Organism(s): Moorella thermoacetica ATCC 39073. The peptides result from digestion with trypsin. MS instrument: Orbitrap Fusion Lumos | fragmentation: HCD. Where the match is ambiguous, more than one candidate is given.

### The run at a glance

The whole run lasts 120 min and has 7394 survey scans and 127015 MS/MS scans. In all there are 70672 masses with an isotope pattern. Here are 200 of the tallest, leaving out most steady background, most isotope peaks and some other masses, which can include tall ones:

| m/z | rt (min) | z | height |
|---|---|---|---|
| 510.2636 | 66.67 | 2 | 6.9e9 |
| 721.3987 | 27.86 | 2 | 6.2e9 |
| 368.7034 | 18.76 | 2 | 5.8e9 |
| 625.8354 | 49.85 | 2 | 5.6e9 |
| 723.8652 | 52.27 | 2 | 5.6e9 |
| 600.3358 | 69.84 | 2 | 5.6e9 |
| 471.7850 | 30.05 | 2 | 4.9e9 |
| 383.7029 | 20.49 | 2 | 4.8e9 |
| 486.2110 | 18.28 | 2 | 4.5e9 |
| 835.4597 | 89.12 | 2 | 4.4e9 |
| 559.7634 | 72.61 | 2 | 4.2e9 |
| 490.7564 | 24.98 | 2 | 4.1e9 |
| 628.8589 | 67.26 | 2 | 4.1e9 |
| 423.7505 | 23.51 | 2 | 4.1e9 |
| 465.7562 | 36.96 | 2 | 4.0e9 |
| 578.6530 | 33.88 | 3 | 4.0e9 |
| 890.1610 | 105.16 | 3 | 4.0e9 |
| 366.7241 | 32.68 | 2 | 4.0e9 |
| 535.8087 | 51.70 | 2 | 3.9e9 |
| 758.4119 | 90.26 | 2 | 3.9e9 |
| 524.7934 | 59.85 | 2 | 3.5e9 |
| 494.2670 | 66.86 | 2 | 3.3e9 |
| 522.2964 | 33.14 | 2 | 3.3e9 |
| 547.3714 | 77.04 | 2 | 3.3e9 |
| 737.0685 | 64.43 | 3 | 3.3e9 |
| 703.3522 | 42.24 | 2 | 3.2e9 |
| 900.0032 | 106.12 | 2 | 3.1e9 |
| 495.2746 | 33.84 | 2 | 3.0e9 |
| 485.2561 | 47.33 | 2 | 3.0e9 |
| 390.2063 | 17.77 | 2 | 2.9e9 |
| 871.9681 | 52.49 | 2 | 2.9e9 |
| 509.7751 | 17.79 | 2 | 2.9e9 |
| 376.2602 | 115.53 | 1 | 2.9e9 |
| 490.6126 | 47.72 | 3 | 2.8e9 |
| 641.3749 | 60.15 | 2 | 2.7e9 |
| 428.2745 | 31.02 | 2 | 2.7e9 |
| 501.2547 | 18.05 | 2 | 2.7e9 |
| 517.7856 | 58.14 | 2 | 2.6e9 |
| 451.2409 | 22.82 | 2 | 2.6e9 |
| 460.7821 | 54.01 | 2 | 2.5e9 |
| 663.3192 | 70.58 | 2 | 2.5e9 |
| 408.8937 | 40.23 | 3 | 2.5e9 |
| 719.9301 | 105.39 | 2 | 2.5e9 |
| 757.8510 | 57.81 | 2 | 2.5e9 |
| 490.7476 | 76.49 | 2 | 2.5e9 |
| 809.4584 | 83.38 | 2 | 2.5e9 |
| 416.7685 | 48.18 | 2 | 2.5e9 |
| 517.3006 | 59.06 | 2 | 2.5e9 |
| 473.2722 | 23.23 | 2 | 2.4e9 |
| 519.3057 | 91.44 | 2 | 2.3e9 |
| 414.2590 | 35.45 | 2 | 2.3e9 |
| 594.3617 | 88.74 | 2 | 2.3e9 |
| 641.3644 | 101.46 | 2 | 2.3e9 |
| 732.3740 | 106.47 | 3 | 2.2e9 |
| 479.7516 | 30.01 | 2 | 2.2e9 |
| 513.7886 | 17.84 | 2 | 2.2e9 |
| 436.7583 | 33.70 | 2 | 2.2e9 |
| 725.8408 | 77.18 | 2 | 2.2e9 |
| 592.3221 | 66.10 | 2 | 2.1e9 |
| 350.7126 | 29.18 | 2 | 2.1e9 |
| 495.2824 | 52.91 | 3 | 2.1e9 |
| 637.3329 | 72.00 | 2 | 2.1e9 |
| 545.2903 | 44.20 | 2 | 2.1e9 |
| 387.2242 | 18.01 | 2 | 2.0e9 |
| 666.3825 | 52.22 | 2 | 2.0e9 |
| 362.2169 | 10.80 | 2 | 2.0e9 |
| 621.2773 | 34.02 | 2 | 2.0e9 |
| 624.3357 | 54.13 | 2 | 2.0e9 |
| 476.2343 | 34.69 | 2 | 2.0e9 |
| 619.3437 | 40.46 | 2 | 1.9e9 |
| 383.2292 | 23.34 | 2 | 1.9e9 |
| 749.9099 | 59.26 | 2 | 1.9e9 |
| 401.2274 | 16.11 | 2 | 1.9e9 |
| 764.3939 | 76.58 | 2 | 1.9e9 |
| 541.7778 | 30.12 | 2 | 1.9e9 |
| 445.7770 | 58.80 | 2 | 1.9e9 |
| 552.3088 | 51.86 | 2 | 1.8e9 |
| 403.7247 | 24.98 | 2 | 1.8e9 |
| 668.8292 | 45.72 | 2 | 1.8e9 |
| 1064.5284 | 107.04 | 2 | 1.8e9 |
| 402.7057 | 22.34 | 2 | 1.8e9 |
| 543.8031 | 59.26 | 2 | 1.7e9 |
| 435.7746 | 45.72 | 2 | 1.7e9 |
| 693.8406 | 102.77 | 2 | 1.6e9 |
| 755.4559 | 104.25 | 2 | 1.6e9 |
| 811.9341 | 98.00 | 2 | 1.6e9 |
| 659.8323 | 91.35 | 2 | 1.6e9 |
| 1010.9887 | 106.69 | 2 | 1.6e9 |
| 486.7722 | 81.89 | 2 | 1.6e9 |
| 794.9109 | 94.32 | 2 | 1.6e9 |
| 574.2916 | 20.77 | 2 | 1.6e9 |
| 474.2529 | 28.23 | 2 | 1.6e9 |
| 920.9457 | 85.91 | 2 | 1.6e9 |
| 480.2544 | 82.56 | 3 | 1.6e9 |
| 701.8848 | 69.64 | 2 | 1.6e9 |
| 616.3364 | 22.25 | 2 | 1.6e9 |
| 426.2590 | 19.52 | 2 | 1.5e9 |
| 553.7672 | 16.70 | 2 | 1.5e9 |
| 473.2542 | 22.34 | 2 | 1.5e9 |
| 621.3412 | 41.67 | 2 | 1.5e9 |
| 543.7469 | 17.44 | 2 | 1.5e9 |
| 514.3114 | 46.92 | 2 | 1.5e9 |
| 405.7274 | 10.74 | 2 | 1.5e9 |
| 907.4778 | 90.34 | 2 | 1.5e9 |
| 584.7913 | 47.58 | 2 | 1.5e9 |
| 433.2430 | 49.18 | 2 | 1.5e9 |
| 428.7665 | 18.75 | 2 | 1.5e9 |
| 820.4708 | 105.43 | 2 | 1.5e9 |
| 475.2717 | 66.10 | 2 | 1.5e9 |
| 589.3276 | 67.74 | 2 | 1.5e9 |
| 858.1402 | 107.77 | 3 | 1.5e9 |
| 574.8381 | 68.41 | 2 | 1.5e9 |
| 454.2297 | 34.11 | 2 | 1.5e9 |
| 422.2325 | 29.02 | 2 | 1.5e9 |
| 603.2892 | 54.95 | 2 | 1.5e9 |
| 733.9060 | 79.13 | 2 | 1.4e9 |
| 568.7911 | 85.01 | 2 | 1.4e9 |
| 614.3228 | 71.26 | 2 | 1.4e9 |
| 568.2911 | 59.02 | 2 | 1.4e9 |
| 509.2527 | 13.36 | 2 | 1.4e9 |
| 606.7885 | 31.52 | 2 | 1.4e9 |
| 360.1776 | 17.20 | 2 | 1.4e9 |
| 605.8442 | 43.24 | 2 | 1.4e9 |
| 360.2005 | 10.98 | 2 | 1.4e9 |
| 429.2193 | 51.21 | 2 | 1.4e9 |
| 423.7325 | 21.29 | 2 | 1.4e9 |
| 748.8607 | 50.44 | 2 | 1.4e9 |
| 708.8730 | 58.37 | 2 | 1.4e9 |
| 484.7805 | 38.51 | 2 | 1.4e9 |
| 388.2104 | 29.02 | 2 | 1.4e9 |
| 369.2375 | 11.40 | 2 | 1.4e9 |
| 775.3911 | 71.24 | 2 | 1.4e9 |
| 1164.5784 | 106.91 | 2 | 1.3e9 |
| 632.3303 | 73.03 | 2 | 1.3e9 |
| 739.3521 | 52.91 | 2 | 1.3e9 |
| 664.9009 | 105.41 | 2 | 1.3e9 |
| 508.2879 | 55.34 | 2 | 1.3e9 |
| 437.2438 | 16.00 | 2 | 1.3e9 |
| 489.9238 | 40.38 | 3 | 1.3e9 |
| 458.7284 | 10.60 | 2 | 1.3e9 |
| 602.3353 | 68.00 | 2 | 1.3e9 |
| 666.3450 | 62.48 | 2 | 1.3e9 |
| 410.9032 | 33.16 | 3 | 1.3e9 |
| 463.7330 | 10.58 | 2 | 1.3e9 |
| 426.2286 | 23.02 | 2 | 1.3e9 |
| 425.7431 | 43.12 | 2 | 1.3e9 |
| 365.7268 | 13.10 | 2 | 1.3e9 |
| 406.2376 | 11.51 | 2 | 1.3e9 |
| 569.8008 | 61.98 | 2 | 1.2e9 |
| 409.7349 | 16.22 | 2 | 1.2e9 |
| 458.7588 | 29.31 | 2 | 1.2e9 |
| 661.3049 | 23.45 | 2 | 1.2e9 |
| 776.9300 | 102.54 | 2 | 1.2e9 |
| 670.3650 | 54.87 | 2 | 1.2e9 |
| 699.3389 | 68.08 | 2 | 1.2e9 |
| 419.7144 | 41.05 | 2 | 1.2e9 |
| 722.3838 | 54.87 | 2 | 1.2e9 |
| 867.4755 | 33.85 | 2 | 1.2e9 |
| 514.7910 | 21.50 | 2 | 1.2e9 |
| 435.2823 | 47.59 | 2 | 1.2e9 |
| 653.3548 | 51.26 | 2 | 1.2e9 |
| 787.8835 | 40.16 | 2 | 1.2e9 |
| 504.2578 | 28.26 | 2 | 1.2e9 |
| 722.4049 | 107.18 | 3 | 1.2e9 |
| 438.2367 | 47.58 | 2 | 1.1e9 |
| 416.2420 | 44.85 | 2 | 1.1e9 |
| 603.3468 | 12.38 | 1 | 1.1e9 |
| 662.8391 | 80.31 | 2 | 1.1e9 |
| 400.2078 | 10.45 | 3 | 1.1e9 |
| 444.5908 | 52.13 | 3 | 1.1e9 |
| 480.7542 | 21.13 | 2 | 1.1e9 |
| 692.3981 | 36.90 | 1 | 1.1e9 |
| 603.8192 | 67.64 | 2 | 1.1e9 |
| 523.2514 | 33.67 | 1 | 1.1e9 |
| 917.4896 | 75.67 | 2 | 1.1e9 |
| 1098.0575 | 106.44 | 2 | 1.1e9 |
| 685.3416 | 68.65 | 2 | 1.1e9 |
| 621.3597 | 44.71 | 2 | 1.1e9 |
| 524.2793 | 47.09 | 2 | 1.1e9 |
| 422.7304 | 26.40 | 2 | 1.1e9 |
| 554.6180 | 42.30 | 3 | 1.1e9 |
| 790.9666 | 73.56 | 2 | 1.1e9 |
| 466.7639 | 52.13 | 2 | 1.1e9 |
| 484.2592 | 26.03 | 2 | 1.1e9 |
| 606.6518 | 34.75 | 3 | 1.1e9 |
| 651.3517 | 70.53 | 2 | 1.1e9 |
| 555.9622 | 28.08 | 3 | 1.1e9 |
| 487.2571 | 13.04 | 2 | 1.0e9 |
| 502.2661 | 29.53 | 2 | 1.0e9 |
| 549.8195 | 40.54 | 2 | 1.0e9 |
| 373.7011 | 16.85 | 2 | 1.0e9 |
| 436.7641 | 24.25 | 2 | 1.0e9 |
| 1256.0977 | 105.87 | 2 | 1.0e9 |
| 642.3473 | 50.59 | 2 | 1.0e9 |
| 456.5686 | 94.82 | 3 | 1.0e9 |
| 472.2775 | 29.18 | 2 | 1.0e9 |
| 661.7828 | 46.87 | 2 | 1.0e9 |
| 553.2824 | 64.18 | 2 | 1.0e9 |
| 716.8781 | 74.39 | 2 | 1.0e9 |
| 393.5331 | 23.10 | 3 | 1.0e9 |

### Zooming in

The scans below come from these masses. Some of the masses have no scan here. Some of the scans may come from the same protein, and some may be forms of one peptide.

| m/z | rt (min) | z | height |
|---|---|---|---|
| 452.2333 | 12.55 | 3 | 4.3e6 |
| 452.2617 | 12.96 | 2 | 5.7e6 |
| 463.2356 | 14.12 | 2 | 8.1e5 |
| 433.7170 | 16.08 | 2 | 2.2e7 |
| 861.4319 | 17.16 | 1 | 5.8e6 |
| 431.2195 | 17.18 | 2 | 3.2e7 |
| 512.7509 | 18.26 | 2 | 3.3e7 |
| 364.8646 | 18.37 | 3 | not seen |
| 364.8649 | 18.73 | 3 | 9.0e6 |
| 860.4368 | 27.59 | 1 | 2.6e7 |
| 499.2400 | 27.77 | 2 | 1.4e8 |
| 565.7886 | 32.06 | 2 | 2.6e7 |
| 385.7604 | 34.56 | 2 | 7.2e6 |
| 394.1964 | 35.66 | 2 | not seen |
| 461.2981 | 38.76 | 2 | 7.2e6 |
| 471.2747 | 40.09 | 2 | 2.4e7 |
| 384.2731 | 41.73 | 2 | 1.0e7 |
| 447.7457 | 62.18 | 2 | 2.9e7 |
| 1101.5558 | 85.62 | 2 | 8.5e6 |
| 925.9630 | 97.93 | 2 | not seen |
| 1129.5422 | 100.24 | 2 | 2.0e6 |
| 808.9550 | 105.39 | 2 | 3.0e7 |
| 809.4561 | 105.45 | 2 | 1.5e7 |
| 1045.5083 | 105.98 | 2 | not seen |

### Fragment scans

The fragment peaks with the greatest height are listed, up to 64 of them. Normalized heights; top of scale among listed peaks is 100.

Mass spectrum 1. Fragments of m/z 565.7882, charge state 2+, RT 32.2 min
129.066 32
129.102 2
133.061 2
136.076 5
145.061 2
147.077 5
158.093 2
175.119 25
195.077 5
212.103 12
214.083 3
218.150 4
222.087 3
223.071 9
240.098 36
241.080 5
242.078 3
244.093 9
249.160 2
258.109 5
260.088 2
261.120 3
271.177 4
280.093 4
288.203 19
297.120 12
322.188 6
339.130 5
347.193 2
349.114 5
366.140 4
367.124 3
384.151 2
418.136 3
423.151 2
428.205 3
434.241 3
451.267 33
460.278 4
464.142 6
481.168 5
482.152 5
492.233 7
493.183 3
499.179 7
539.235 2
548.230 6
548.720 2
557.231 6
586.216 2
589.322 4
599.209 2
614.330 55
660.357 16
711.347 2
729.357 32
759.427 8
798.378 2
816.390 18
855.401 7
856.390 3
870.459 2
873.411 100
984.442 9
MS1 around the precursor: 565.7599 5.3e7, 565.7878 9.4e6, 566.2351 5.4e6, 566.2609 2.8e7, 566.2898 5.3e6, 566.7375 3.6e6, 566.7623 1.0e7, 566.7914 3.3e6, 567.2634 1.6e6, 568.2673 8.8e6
Candidate: GADQVAELEAK
Estimated probability: 90%
From: Electron transport complex subunit RsxB (rsxB_5, A0AAC9MTH0, Neomoorella thermoacetica)
Fragment assignments: b2 (129.066); y1-H2O (129.102); y2 (218.150); b3 (244.093); y3 (347.193); y4 (460.278); y5 (589.322); y6 (660.357); y7 (759.427); y8-NH3 (870.459)
Likely also present: EQGSDYYIR [z=2] - y1 (175.119); b2 (258.109); y2 (288.203); y3 (451.267); y4 (614.330); y5 (729.357); y6 (816.390); y7 (873.411)

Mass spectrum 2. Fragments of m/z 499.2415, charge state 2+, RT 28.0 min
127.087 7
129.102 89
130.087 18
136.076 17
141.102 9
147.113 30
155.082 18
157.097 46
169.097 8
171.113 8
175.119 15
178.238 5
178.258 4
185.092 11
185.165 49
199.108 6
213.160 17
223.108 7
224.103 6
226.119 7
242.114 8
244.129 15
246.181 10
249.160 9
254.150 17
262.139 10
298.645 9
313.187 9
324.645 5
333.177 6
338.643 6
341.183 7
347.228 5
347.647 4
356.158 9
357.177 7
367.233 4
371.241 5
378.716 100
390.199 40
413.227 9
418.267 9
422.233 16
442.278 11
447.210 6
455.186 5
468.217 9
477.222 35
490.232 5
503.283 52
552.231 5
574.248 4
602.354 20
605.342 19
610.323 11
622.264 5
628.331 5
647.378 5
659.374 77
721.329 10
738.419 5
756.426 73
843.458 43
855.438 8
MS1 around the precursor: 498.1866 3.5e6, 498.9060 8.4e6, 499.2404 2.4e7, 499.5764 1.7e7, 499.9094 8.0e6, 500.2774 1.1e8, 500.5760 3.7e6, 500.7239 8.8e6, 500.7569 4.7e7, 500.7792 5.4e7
Candidate: YLVTDAC[Carbamidomethyl]R
Estimated probability: 50%
Alternatives: other (50%)
From: Electron transport complex subunit RsxB (rsxB_5, A0AAC9MTH0, Neomoorella thermoacetica), if the peptide is right
Fragment assignments: Y immonium (136.076); y1 (175.119); a2 (249.160); p-H2O(2+) (490.232); y5 (622.264); y6 (721.329)

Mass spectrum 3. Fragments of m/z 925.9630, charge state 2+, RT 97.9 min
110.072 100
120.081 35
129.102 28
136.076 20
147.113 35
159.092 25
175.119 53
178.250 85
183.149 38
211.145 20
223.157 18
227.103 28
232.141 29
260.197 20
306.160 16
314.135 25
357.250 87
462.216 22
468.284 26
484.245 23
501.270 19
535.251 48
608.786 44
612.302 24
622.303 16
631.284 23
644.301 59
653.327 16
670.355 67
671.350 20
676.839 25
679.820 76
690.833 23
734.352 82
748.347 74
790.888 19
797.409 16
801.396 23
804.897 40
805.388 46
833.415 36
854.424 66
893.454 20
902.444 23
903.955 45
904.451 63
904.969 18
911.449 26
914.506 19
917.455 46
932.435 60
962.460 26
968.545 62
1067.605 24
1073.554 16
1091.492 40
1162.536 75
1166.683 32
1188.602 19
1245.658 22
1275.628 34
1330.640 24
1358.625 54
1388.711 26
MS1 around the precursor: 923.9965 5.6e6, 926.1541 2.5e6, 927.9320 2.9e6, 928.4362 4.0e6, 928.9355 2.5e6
Candidate: WFQLLAEEYPPETAR picked at isotope +1
Estimated probability: 99%
From: RsbT co-antagonist protein RsbRD N-terminal domain-containing protein (Moth_1607, Q2RI26)
Fragment assignments: F immonium (120.081); Y immonium (136.076); W immonium (159.092); y1 (175.119); a2 (306.160); b3 (462.216); y6-NH3 (653.327); y6 (670.355); b5-NH3 (671.350); y7 (833.415); y8 (962.460); y9 (1091.492); y10 (1162.536); y11 (1275.628); y12 (1388.711)

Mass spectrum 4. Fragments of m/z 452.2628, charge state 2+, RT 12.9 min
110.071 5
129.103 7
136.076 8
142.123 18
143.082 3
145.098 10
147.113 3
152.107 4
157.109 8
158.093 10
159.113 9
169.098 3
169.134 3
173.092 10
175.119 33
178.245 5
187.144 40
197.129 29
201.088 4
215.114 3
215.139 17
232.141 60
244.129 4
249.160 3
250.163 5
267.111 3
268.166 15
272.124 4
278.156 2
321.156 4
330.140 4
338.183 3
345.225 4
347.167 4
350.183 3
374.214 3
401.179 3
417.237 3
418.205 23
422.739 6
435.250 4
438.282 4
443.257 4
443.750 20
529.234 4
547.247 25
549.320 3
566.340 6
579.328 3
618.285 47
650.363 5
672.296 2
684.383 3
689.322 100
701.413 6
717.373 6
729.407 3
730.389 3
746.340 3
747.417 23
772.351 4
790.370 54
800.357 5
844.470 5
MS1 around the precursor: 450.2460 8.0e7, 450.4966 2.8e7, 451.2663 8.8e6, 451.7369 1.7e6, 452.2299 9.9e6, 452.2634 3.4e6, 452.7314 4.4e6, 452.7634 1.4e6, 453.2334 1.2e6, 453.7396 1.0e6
Candidate: RPAIQYR
Estimated probability: 99%
From: Precorrin-6A reductase (Moth_1223, Q2RJ52)
Fragment assignments: Y immonium (136.076); y1-H2O (157.109); y1-NH3 (158.093); y1 (175.119); y2-NH3 (321.156); y2 (338.183); y6(2+) (374.214); b4 (438.282); p-H2O(2+) (443.257); p-NH3(2+) (443.750); b5-NH3 (549.320); b5 (566.340); y4 (579.328); y5 (650.363); a6 (701.413); b6 (729.407); y6-NH3 (730.389); y6 (747.417)

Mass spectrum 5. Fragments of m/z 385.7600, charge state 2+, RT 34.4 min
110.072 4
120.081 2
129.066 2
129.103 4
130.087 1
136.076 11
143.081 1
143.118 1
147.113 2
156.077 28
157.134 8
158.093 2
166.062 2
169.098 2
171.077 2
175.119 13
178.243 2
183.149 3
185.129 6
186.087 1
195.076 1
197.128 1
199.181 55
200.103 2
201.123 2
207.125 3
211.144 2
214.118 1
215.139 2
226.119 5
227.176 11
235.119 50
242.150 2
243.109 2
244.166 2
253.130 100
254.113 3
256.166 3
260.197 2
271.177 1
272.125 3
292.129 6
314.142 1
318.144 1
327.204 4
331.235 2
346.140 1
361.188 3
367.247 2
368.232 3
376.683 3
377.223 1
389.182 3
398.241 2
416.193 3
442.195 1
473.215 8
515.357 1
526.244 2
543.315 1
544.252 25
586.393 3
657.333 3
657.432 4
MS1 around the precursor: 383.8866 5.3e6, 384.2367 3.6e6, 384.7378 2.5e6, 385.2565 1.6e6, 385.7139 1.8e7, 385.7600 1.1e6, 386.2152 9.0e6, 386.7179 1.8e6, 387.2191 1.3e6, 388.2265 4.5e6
Candidate: IAAALALK
Estimated probability: 90%
From: Precorrin-6A reductase (Moth_1223, Q2RJ52)
Fragment assignments: y1-H2O (129.103); y1-NH3 (130.087); y1 (147.113); a2 (157.134); b2 (185.129); b3 (256.166); y2 (260.197); b4 (327.204); y3 (331.235); y5 (515.357); y6 (586.393); y7 (657.432)

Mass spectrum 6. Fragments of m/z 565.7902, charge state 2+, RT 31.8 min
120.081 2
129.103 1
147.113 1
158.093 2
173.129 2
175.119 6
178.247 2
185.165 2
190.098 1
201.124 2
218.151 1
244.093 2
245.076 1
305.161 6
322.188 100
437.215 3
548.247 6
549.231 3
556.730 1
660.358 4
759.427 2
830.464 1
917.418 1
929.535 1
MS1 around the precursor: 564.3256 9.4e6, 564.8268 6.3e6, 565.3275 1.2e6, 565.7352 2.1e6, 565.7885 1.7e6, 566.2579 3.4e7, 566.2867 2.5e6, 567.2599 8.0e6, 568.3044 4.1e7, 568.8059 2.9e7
The same precursor as scan 1 and at about the same time. The peaks in common include scan 1's b3, y2, y6 and y7.
Candidate: GADQVAELEAK
Estimated probability: 90%
From: Electron transport complex subunit RsxB (rsxB_5, A0AAC9MTH0, Neomoorella thermoacetica)
Fragment assignments: y1-H2O (129.103); y1 (147.113); y2-NH3 (201.124); y2 (218.151); b3 (244.093); y6 (660.358); y7 (759.427)

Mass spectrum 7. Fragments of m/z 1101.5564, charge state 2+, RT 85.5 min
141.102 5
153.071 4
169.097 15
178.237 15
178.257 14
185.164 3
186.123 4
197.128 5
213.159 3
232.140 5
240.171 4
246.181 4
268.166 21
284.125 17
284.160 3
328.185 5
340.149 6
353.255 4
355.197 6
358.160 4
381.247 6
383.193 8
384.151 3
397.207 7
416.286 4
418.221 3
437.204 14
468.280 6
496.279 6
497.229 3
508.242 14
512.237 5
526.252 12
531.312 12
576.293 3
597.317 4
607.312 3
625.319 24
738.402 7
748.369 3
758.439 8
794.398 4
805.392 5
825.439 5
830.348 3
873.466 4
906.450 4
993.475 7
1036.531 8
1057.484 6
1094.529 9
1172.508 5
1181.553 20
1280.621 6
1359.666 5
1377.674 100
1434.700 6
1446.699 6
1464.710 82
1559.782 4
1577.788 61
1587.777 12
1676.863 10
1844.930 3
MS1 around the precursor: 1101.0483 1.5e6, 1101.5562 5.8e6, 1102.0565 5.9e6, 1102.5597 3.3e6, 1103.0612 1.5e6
Candidate: EIDPAVLSPVSTSTGTASAWGR
Estimated probability: 99%
From: Electron transport complex subunit RsxB (rsxB_5, A0AAC9MTH0, Neomoorella thermoacetica)
Fragment assignments: internal-PA-CO (141.102); internal-PA (169.097); internal-PV (197.128); y2 (232.140); internal-PAV (268.166); internal-DPA (284.125); internal-SPV (284.160); b3-H2O (340.149); b3 (358.160); internal-PAVL (381.247); internal-DPAV (383.193); internal-IDPA (397.207); y3 (418.221); b4-H2O (437.204); internal-PAVLS (468.280); b5-H2O (508.242); b5 (526.252); y5 (576.293); b6-H2O (607.312); b6 (625.319); b7 (738.402); y7 (748.369); y8 (805.392); b8 (825.439); y9 (906.450); y10 (993.475); y11 (1094.529); y12 (1181.553); y13 (1280.621); y14-H2O (1359.666); y14 (1377.674); y15-H2O (1446.699); y15 (1464.710); y16-H2O (1559.782); y16 (1577.788); y17 (1676.863); y19 (1844.930)
Likely also present: IVDAGGTPGPNWYDGAVDGLVK [z=2] - b2 (213.159); y2 (246.181); b3 (328.185); y4 (416.286); y5 (531.312); y8 (758.439); y9 (873.466); y10 (1036.531); y15 (1587.777)

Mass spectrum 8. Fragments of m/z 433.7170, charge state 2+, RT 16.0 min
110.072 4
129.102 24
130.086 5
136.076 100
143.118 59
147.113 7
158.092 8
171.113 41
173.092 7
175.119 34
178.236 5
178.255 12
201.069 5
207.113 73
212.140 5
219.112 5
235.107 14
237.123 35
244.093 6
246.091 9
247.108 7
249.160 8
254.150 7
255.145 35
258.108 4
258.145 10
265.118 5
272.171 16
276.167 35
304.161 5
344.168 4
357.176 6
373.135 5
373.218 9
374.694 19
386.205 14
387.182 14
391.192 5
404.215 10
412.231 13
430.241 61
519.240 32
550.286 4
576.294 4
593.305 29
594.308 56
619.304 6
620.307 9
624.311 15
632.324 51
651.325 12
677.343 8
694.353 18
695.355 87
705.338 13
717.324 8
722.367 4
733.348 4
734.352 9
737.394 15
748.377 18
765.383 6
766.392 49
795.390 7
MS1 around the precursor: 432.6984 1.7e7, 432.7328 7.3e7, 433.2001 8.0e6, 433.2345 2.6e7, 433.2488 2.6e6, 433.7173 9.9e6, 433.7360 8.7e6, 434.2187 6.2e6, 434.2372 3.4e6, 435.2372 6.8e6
Candidate: AYIDQEK
Estimated probability: 90%
From: Electron transport complex subunit RsxB (rsxB_5, A0AAC9MTH0, Neomoorella thermoacetica)
Fragment assignments: y1-H2O (129.102); y1-NH3 (130.086); Y immonium (136.076); y1 (147.113); a2 (207.113); b2 (235.107); y2-H2O (258.145); internal-IDQ (357.176); internal-DQE (373.135); y3-H2O (386.205); y3-NH3 (387.182); y3 (404.215); y4 (519.240); y5 (632.324); y6 (795.390)
Likely also present: VATYGTPR [z=2] - b2 (171.113); y1 (175.119); y2 (272.171); y3 (373.218); y4 (430.241); y5 (593.305); y6 (694.353); y7 (765.383)

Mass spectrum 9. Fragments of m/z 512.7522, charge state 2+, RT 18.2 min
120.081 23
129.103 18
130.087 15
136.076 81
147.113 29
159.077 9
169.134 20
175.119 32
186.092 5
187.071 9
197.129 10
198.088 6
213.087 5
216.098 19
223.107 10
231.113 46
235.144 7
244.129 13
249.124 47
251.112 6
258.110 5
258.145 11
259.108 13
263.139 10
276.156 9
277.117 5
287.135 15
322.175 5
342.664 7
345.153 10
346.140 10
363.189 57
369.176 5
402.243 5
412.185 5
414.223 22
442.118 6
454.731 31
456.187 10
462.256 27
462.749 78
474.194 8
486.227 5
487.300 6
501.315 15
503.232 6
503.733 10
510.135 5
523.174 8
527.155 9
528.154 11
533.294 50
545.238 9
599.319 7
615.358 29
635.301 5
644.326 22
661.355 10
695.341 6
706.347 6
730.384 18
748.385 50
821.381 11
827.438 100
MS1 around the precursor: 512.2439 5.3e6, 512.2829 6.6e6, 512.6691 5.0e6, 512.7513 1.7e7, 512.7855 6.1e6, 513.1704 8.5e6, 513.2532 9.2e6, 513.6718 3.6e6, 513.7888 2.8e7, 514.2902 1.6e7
Candidate: EFSQAVSEK
Estimated probability: 99%
From: Electron transport complex subunit RsxB (rsxB_5, A0AAC9MTH0, Neomoorella thermoacetica)
Fragment assignments: F immonium (120.081); y1-H2O (129.103); y1-NH3 (130.087); y1 (147.113); a2 (249.124); y2-H2O (258.145); b2-H2O (259.108); y2 (276.156); b2 (277.117); internal-SQA (287.135); y6-H2O(2+) (322.175); b3-H2O (346.140); y3 (363.189); y4 (462.256); b4-H2O (474.194); y5 (533.294); b5-H2O (545.238); y6-NH3 (644.326); y6 (661.355); y7 (748.385)
Likely also present: VPPDQAIQR [z=2] - y1 (175.119); b2 (197.129); y4 (487.300); y5 (615.358); y6 (730.384); y7 (827.438)

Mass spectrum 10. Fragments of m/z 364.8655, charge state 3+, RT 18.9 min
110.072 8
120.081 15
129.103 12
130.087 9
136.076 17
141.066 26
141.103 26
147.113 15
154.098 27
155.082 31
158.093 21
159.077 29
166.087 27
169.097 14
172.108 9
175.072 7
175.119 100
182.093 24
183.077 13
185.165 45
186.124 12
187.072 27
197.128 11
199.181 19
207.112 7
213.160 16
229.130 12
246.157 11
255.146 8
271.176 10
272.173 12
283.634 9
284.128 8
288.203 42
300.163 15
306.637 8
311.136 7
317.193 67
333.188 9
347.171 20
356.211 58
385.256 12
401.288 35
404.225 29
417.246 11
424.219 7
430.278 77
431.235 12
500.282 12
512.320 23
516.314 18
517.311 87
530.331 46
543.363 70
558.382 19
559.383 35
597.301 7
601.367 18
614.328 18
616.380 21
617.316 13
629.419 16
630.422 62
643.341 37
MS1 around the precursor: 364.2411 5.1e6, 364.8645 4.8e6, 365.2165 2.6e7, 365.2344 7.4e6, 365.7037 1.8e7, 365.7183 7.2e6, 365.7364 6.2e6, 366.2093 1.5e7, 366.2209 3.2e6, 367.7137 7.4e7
Candidate: AAGIHPEEIR
Estimated probability: 90%
From: RsbT co-antagonist protein RsbRD N-terminal domain-containing protein (Moth_1607, Q2RI26)
Fragment assignments: H immonium (110.072); y1-NH3 (158.093); a3 (172.108); y1 (175.119); b3-H2O (182.093); y2-NH3 (271.176); y2 (288.203); y3 (417.246); y5 (643.341)

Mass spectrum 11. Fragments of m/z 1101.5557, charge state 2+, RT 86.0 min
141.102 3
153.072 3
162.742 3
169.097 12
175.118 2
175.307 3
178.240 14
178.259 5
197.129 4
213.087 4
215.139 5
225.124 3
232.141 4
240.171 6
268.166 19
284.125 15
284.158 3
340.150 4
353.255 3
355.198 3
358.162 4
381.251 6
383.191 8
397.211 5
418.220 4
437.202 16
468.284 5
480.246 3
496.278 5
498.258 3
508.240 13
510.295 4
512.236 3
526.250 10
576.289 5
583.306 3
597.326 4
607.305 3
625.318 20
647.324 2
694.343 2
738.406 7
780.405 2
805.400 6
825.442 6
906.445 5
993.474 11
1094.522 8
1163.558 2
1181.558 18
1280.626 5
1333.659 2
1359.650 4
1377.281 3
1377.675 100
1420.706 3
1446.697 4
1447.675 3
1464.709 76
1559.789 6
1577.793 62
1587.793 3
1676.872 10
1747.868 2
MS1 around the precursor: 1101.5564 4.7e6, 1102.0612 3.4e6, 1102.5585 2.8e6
The same precursor as scan 7 and at about the same time. The peaks in common include scan 7's y10, y11, y12, y13, y14, y15, y16 and y17.
Candidate: EIDPAVLSPVSTSTGTASAWGR
Estimated probability: 99%
From: Electron transport complex subunit RsxB (rsxB_5, A0AAC9MTH0, Neomoorella thermoacetica)
Fragment assignments: internal-PA-CO (141.102); internal-PA (169.097); y1 (175.118); internal-PV (197.129); internal-DP (213.087); a2 (215.139); b2-H2O (225.124); y2 (232.141); internal-PAV (268.166); internal-DPA (284.125); internal-SPV (284.158); b3-H2O (340.150); b3 (358.162); internal-PAVL (381.251); internal-DPAV (383.191); internal-IDPA (397.211); y3 (418.220); b4-H2O (437.202); internal-PAVLS (468.284); a5 (498.258); b5-H2O (508.240); b5 (526.250); y5 (576.289); a6 (597.326); b6-H2O (607.305); b6 (625.318); y6 (647.324); b7 (738.406); y16-H2O(2+) (780.405); y8 (805.400); b8 (825.442); y9 (906.445); y10 (993.474); y11 (1094.522); y12-H2O (1163.558); y12 (1181.558); y13 (1280.626); y14-H2O (1359.650); y14 (1377.675); y15-H2O (1446.697); y15-NH3 (1447.675); y15 (1464.709); y16-H2O (1559.789); y16 (1577.793); y17 (1676.872)

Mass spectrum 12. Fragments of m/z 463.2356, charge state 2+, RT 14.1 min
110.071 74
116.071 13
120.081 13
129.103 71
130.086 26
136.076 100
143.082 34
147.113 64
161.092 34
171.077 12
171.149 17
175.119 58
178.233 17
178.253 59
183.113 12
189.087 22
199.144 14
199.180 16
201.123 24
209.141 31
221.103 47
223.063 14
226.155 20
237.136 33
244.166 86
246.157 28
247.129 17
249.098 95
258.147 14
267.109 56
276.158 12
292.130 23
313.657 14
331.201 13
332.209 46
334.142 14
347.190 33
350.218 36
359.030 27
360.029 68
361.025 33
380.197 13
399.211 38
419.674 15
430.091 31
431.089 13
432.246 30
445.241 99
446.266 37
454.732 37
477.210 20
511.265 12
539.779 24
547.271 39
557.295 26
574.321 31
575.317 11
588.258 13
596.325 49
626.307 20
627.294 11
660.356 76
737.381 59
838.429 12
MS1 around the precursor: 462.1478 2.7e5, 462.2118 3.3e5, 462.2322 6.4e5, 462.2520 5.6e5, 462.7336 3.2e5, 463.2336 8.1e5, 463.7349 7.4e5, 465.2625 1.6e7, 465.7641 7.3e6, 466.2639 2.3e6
Candidate: STYQVAEK
Estimated probability: 99%
From: HTH-type transcriptional regulatory protein TyrR (Moth_1889, Q2RHA0)
Fragment assignments: y1-H2O (129.103); y1-NH3 (130.086); Y immonium (136.076); y1 (147.113); a2 (161.092); b2-H2O (171.077); b2 (189.087); y2-H2O (258.147); y2 (276.158); b3-H2O (334.142); y3 (347.190); y4 (446.266); y5-NH3 (557.295); y5 (574.321); y6 (737.381); y7 (838.429)
Likely also present: EHIDTSPK [z=2] - y2 (244.166); b2 (267.109); y3 (331.201); y4 (432.246); y5 (547.271); y6 (660.356)

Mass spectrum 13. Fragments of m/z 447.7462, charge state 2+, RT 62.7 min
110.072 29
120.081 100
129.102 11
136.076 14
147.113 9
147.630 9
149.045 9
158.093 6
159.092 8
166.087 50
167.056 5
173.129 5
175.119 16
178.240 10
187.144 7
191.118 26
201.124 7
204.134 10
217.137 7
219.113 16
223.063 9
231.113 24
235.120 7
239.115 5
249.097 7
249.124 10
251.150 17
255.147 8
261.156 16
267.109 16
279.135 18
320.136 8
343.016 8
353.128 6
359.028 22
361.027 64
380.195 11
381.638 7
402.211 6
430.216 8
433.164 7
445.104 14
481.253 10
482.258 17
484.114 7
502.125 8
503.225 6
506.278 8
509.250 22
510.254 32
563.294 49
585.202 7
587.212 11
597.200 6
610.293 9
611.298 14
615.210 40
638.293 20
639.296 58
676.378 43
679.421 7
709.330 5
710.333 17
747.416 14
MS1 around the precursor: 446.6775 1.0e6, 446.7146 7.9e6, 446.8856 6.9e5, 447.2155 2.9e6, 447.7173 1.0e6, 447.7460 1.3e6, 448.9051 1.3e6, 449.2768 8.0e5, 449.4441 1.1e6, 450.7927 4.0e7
Candidate: FALGFSPR
Estimated probability: 99%
From: Electron transport complex subunit RsxB (rsxB_5, A0AAC9MTH0, Neomoorella thermoacetica)
Fragment assignments: F immonium (120.081); y1-NH3 (158.093); y1 (175.119); a2 (191.118); b2 (219.113); y2-NH3 (255.147); y4 (506.278); y5 (563.294); y6 (676.378); y7 (747.416)

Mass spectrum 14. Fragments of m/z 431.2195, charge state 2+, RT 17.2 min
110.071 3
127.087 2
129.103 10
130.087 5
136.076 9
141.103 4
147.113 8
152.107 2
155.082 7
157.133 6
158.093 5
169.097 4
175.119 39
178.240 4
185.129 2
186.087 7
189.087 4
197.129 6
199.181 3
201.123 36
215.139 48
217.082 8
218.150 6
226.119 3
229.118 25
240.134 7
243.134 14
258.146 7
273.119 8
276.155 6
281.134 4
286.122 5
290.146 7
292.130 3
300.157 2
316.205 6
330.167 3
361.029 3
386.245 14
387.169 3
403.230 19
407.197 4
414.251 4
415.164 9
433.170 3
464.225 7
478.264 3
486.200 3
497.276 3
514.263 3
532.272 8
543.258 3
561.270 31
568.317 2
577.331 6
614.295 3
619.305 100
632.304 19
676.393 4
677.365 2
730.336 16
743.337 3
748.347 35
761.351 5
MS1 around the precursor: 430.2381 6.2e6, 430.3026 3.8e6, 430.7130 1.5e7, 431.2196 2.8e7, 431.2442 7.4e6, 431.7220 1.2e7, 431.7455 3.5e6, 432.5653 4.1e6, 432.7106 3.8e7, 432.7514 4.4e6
Candidate: LESEIDR
Estimated probability: 99%
From: Electron transport complex subunit RsxB (rsxB_5, A0AAC9MTH0, Neomoorella thermoacetica)
Fragment assignments: y1-NH3 (158.093); y1 (175.119); internal-ES-CO (189.087); internal-ID-CO (201.123); a2 (215.139); internal-ES (217.082); internal-ID (229.118); b2 (243.134); y2-NH3 (273.119); y2 (290.146); b3 (330.167); y3 (403.230); y4-H2O (514.263); y4 (532.272); y5 (619.305); y6-H2O (730.336); y6 (748.347)

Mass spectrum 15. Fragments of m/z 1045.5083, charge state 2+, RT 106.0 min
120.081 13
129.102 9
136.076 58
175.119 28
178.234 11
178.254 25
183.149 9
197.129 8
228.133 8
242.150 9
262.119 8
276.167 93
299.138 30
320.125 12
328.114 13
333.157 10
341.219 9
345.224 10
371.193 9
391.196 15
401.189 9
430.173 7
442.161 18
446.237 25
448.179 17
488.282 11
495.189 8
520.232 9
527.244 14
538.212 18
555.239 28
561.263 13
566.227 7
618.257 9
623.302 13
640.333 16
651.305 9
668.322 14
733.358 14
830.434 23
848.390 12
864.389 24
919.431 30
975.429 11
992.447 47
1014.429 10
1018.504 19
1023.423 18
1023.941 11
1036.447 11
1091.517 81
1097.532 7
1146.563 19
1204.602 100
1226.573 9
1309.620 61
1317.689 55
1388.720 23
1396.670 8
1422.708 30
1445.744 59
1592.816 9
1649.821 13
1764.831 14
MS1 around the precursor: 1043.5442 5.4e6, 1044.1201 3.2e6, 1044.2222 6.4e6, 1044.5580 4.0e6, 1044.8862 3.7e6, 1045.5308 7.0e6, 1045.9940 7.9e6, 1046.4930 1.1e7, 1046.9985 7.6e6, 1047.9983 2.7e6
Candidate: LPDDNLIYQVATWDEAAR
Estimated probability: 90%
From: Precorrin-6A reductase (Moth_1223, Q2RJ52)
Fragment assignments: Y immonium (136.076); y1 (175.119); a2 (183.149); internal-PDD (328.114); internal-NLI (341.219); y4 (446.237); a5 (527.244); b5-NH3 (538.212); b5 (555.239); y5 (561.263); a6 (640.333); b6-NH3 (651.305); b6 (668.322); y7 (848.390); y8 (919.431); y9 (1018.504); y10 (1146.563); y11 (1309.620); y12 (1422.708); y14 (1649.821); y15 (1764.831)
Likely also present: YYDGFGAIIVQMNVEDTR [z=2] - y2 (276.167); y3 (391.196); b3 (442.161); y7 (864.389); y8 (992.447); y9 (1091.517); y10 (1204.602); y11 (1317.689); y12 (1388.720); y13 (1445.744); y14 (1592.816)

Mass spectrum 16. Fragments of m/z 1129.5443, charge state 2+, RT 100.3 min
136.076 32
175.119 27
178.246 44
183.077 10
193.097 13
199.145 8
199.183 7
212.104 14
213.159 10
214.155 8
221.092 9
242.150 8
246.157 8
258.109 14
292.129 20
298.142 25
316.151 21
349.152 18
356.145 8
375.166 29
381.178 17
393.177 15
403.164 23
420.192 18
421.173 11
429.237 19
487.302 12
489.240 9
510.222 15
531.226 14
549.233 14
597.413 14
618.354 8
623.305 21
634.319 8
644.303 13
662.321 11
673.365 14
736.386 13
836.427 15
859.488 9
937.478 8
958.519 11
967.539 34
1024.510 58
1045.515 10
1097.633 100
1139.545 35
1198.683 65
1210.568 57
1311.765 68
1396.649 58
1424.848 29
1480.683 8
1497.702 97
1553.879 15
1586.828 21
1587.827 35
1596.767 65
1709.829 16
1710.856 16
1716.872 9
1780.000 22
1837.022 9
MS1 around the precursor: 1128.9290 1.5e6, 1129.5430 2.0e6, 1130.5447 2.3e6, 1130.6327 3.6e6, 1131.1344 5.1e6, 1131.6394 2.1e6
Candidate: EAGYQIVTWADSTYGEQLAR
Estimated probability: 99%
From: Precorrin-6A reductase (Moth_1223, Q2RJ52)
Fragment assignments: Y immonium (136.076); y1 (175.119); b2-H2O (183.077); internal-GY-CO (193.097); internal-IV (213.159); internal-QI-CO (214.155); internal-GY (221.092); internal-QI (242.150); y2 (246.157); b3 (258.109); internal-YQ (292.129); internal-GYQ (349.152); a4 (393.177); b4-H2O (403.164); internal-AGYQ (420.192); b4 (421.173); y4 (487.302); b5-H2O (531.226); b5 (549.233); a6 (634.319); b6-H2O (644.303); b6 (662.321); y6 (673.365); y7 (836.427); y8 (937.478); y9 (1024.510); y10 (1139.545); y11 (1210.568); y12 (1396.649); y13-NH3 (1480.683); y13 (1497.702); y14 (1596.767)
Likely also present: DTVIIEPTSGNTGIGLAMVAAAR [z=2] - b3 (316.151); b4 (429.237); y9 (859.488); y17 (1586.828)

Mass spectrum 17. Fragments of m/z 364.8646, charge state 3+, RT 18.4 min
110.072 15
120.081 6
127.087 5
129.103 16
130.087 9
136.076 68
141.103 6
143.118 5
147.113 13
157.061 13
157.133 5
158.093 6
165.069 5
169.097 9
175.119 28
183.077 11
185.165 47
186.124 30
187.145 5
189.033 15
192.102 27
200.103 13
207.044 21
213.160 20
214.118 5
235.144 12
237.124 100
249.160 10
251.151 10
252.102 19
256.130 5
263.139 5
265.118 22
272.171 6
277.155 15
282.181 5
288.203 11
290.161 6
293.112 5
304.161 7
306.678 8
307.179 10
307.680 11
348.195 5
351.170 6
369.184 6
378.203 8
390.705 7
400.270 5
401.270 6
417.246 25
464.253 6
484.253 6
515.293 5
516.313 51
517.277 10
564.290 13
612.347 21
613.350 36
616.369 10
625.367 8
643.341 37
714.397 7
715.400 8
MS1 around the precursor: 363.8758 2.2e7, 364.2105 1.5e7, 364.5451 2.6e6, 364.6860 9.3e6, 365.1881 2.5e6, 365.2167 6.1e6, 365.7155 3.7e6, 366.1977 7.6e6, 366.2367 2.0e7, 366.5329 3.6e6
Same precursor as scan 10. The peaks in common include that scan's y1, y2, y3 and y5.
Candidate: AAGIHPEEIR
Estimated probability: 90%
From: RsbT co-antagonist protein RsbRD N-terminal domain-containing protein (Moth_1607, Q2RI26)
Fragment assignments: H immonium (110.072); y1-NH3 (158.093); y1 (175.119); b3 (200.103); y2 (288.203); y6(2+) (390.705); y3 (417.246); y5 (643.341)

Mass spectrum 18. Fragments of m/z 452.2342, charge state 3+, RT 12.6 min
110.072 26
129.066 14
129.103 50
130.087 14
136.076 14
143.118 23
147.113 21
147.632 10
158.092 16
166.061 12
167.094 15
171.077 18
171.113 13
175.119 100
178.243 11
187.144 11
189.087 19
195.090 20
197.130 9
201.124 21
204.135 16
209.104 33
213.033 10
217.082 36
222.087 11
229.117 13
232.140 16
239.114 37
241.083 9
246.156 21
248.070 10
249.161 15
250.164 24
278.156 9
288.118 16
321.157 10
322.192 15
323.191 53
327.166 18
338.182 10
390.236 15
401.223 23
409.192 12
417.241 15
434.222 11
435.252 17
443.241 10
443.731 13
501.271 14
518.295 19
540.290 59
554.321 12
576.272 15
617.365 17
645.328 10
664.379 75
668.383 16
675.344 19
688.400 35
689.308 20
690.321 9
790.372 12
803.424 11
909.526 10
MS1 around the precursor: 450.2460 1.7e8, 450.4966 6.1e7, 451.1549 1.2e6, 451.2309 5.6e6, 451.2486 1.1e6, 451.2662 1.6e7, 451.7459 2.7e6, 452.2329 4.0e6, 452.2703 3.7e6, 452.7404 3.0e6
Candidate: SC[Carbamidomethyl]PTGAIKPGPNR
Estimated probability: 99%
From: Electron transport complex subunit RsxB (rsxB_5, A0AAC9MTH0, Neomoorella thermoacetica)
Fragment assignments: y1-NH3 (158.092); y1 (175.119); b2 (248.070); y4 (443.241); y5 (540.290); y11(2+) (554.321); y6 (668.383); y9 (909.526)

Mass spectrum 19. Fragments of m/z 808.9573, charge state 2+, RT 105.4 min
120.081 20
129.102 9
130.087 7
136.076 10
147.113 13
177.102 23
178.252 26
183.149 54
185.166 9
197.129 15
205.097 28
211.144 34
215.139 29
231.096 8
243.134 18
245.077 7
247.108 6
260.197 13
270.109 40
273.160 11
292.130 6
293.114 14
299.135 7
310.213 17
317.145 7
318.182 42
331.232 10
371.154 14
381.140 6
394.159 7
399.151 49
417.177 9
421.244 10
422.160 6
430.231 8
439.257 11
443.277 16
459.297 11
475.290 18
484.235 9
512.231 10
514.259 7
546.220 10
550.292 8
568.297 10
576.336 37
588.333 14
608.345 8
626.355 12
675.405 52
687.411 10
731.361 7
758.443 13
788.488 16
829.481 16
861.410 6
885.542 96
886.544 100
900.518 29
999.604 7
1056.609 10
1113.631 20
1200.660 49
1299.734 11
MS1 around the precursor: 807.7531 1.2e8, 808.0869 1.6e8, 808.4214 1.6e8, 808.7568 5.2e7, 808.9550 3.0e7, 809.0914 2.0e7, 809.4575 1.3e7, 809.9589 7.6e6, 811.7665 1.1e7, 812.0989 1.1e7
Candidate: GFLVSGGVAAAVEQALK
Estimated probability: 99%
From: Electron transport complex subunit RsxB (rsxB_5, A0AAC9MTH0, Neomoorella thermoacetica)
Fragment assignments: F immonium (120.081); y1-H2O (129.102); y1-NH3 (130.087); y1 (147.113); a2 (177.102); b2 (205.097); y2 (260.197); b3 (318.182); y3 (331.232); y4 (459.297); y5 (588.333); y6 (687.411); y7 (758.443); y8 (829.481); y9 (900.518); y11 (1056.609); y12 (1113.631); y13 (1200.660); y14 (1299.734)

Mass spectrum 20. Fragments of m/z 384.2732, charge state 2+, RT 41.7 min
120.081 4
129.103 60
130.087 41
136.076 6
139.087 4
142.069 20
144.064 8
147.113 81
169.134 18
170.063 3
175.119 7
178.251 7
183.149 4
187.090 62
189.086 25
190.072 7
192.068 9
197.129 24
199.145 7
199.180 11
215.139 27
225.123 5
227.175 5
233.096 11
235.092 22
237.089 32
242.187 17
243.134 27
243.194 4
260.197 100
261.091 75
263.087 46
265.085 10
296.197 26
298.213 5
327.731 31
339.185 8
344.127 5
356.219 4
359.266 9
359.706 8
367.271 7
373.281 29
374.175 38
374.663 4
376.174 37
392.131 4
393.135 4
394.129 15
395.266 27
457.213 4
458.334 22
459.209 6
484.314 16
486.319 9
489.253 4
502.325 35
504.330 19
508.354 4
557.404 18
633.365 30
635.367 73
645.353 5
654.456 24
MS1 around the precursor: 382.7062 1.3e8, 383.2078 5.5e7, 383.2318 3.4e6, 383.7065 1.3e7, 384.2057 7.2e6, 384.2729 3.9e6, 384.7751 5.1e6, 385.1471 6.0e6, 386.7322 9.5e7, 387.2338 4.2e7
Candidate: IPVVVIK
Estimated probability: 99%
From: Precorrin-6A reductase (Moth_1223, Q2RJ52)
Fragment assignments: y1-H2O (129.103); y1-NH3 (130.087); y1 (147.113); a2 (183.149); y2-H2O (242.187); y2 (260.197); internal-PVV (296.197); internal-VVV (298.213); y6(2+) (327.731); y3 (359.266); internal-PVVV (395.266); y4 (458.334); b5 (508.354); y5 (557.404); y6 (654.456)

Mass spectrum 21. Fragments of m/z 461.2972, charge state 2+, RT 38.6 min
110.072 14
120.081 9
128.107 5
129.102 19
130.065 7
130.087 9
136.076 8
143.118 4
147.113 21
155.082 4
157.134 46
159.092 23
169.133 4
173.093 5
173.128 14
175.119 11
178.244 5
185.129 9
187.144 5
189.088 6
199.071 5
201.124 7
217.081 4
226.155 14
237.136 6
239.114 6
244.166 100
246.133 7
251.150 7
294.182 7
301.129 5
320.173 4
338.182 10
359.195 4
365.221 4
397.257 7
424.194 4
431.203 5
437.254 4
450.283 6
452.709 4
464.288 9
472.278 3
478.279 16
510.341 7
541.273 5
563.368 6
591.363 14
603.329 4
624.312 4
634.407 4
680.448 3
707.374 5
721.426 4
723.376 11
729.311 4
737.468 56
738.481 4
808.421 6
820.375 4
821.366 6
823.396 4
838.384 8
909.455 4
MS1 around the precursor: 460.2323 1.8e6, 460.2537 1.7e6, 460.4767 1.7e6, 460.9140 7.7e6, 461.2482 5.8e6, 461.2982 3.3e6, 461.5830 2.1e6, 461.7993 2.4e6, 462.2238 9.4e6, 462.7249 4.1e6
Candidate: AIGGILHIK
Estimated probability: 99%
From: RsbT co-antagonist protein RsbRD N-terminal domain-containing protein (Moth_1607, Q2RI26)
Fragment assignments: H immonium (110.072); y1-H2O (129.102); y1-NH3 (130.087); y1 (147.113); a2 (157.134); b2 (185.129); y3 (397.257); y4 (510.341); y6 (680.448); y7 (737.468)
Likely also present: VTVHTANWIDPK [z=3] - b2 (201.124); y2 (244.166); y3 (359.195); b4 (437.254); y4 (472.278); b7 (723.376); b8 (909.455)

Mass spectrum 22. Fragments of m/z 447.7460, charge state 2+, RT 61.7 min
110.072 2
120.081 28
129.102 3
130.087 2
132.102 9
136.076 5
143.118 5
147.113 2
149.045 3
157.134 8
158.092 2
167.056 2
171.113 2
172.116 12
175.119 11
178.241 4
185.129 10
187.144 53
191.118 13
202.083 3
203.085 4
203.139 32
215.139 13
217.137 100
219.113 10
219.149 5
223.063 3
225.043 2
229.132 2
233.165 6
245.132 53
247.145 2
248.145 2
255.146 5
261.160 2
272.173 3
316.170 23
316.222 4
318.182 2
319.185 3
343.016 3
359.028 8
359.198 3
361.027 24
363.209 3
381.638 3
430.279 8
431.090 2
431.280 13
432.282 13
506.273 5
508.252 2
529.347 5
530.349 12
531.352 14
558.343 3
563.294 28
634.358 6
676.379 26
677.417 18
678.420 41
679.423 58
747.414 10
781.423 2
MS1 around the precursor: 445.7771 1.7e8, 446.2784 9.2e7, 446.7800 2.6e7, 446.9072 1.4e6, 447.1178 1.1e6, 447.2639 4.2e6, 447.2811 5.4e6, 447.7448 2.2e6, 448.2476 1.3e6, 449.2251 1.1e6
The same precursor as scan 13. The peaks in common include scan 13's b2, y1, y4, y5, y6 and y7.
Candidate: FALGFSPR
Estimated probability: 99%
From: Electron transport complex subunit RsxB (rsxB_5, A0AAC9MTH0, Neomoorella thermoacetica)
Fragment assignments: F immonium (120.081); y1-NH3 (158.092); y1 (175.119); a2 (191.118); b2 (219.113); y2-NH3 (255.146); y2 (272.173); y4 (506.273); y5 (563.294); y6 (676.379); y7 (747.414)

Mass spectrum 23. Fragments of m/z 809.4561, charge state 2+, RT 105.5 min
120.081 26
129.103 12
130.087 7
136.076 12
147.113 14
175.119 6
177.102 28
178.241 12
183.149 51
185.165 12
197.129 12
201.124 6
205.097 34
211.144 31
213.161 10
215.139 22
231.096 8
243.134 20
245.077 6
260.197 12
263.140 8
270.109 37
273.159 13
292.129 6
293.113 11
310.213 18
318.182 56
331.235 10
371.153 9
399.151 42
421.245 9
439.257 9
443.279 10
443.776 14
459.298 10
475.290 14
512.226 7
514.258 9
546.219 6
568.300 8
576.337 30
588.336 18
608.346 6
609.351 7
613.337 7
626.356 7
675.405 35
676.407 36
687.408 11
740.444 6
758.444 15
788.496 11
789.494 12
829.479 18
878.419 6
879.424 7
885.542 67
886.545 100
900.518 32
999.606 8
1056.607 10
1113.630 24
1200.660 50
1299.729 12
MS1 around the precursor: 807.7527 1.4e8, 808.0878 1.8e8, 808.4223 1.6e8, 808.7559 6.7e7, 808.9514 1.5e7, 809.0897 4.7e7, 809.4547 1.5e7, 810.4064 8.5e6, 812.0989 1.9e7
Candidate: GFLVSGGVAAAVEQALK picked at isotope +1
Estimated probability: 99%
From: Electron transport complex subunit RsxB (rsxB_5, A0AAC9MTH0, Neomoorella thermoacetica)
Fragment assignments: F immonium (120.081); y1-H2O (129.103); y1-NH3 (130.087); y1 (147.113); a2 (177.102); b2 (205.097); y2 (260.197); b3 (318.182); y3 (331.235); y4 (459.298); y5 (588.336); y6 (687.408); y7 (758.444); y8 (829.479); y9 (900.518); y11 (1056.607); y12 (1113.630); y13 (1200.660); y14 (1299.729)

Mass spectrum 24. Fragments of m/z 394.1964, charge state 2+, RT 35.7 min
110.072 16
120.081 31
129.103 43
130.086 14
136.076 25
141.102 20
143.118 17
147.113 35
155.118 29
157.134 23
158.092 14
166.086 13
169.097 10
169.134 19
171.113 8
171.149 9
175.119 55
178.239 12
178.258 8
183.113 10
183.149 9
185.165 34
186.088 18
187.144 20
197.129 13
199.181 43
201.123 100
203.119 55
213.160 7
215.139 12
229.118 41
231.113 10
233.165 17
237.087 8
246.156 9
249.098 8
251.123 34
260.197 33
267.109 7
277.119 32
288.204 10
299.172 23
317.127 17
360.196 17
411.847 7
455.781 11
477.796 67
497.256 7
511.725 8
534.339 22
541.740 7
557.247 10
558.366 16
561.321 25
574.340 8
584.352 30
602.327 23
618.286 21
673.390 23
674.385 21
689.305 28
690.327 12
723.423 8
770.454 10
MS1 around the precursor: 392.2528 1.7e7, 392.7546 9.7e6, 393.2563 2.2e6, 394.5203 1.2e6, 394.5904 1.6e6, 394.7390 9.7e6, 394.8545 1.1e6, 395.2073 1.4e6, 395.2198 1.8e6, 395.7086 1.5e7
Candidate: PGEEDIK
Estimated probability: 55%
Alternatives: other (45%)
From: HTH-type transcriptional regulatory protein TyrR (Moth_1889, Q2RHA0), if the peptide is right
Fragment assignments: y1-H2O (129.103); y1-NH3 (130.086); y1 (147.113); y2 (260.197); y6 (690.327)

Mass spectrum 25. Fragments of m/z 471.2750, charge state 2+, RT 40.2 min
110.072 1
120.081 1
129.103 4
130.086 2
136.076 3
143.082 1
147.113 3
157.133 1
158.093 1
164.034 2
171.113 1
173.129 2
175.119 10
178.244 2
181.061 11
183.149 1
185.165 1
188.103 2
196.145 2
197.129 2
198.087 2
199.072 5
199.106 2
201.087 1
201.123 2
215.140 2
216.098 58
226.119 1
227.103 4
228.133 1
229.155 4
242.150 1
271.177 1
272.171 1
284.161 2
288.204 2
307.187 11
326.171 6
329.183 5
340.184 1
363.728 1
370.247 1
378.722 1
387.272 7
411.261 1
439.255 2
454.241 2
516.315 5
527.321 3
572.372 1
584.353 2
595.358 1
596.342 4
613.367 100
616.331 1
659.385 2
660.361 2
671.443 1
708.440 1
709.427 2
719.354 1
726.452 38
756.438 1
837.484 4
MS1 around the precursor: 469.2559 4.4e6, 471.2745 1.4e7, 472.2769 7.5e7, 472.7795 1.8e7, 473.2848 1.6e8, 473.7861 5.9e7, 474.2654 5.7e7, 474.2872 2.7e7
Candidate: SQLPEVIR
Estimated probability: 99%
From: Electron transport complex subunit RsxB (rsxB_5, A0AAC9MTH0, Neomoorella thermoacetica)
Fragment assignments: y1-NH3 (158.093); y1 (175.119); a2 (188.103); b2-H2O (198.087); b2-NH3 (199.072); internal-PE-CO (199.106); b2 (216.098); internal-PE (227.103); internal-QL (242.150); y2-NH3 (271.177); y2 (288.204); y5(2+) (307.187); internal-PEV (326.171); b3 (329.183); internal-LPE (340.184); y6(2+) (363.728); y3-NH3 (370.247); y3 (387.272); internal-LPEV (439.255); y4 (516.315); y5-H2O (595.358); y5-NH3 (596.342); y5 (613.367); y6-H2O (708.440); y6-NH3 (709.427); y6 (726.452); y7-NH3 (837.484)

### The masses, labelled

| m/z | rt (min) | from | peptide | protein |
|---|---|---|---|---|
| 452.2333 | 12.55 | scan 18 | SC[Carbamidomethyl]PTGAIKPGPNR | Electron transport complex subunit RsxB (A0AAC9MTH0) |
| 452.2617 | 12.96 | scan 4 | RPAIQYR | Precorrin-6A reductase (Q2RJ52) |
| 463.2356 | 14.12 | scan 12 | STYQVAEK | HTH-type transcriptional regulatory protein TyrR (Q2RHA0) |
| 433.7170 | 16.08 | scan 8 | AYIDQEK | Electron transport complex subunit RsxB (A0AAC9MTH0) |
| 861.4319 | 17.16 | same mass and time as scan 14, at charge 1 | LESEIDR | Electron transport complex subunit RsxB (A0AAC9MTH0) |
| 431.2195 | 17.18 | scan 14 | LESEIDR | Electron transport complex subunit RsxB (A0AAC9MTH0) |
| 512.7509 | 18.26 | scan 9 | EFSQAVSEK | Electron transport complex subunit RsxB (A0AAC9MTH0) |
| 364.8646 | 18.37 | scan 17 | AAGIHPEEIR | RsbT co-antagonist protein RsbRD N-terminal domain-containing protein (Q2RI26) |
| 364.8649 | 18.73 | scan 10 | AAGIHPEEIR | RsbT co-antagonist protein RsbRD N-terminal domain-containing protein (Q2RI26) |
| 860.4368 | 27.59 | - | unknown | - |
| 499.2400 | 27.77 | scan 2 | YLVTDAC[Carbamidomethyl]R (uncertain) | Electron transport complex subunit RsxB (A0AAC9MTH0), if the peptide is right |
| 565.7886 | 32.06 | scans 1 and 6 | GADQVAELEAK | Electron transport complex subunit RsxB (A0AAC9MTH0) |
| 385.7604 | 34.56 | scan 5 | IAAALALK | Precorrin-6A reductase (Q2RJ52) |
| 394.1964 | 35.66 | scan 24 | PGEEDIK (uncertain) | HTH-type transcriptional regulatory protein TyrR (Q2RHA0), if the peptide is right |
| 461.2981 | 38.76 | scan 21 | AIGGILHIK | RsbT co-antagonist protein RsbRD N-terminal domain-containing protein (Q2RI26) |
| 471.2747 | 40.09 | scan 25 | SQLPEVIR | Electron transport complex subunit RsxB (A0AAC9MTH0) |
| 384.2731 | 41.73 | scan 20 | IPVVVIK | Precorrin-6A reductase (Q2RJ52) |
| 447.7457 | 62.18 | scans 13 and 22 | FALGFSPR | Electron transport complex subunit RsxB (A0AAC9MTH0) |
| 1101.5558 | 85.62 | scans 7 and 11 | EIDPAVLSPVSTSTGTASAWGR | Electron transport complex subunit RsxB (A0AAC9MTH0) |
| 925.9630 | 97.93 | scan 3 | WFQLLAEEYPPETAR picked at isotope +1 | RsbT co-antagonist protein RsbRD N-terminal domain-containing protein (Q2RI26) |
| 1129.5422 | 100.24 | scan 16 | EAGYQIVTWADSTYGEQLAR | Precorrin-6A reductase (Q2RJ52) |
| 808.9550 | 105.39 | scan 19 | GFLVSGGVAAAVEQALK | Electron transport complex subunit RsxB (A0AAC9MTH0) |
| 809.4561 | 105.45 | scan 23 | GFLVSGGVAAAVEQALK picked at isotope +1 | Electron transport complex subunit RsxB (A0AAC9MTH0) |
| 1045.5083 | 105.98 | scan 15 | LPDDNLIYQVATWDEAAR | Precorrin-6A reductase (Q2RJ52) |

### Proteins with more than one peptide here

- Scans 1, 6, 7, 8, 9, 11, 13, 14, 18, 19, 22, 23 and 25: 9 peptides of Electron transport complex subunit RsxB (rsxB_5, A0AAC9MTH0, Neomoorella thermoacetica). These scans cover residues 28-34, 64-71, 142-148, 174-186, 214-221, 268-287 and 373-411 of its 478 residues. Scan 2 may belong here too.
- Scans 3, 10, 17 and 21: 3 peptides of RsbT co-antagonist protein RsbRD N-terminal domain-containing protein (Moth_1607, Q2RI26). These scans cover residues 12-26, 84-92 and 105-114 of its 163 residues.
- Scans 4, 5, 15, 16 and 20: 5 peptides of Precorrin-6A reductase (Moth_1223, Q2RJ52). These scans cover residues 20-39, 104-121 and 216-237 of its 264 residues.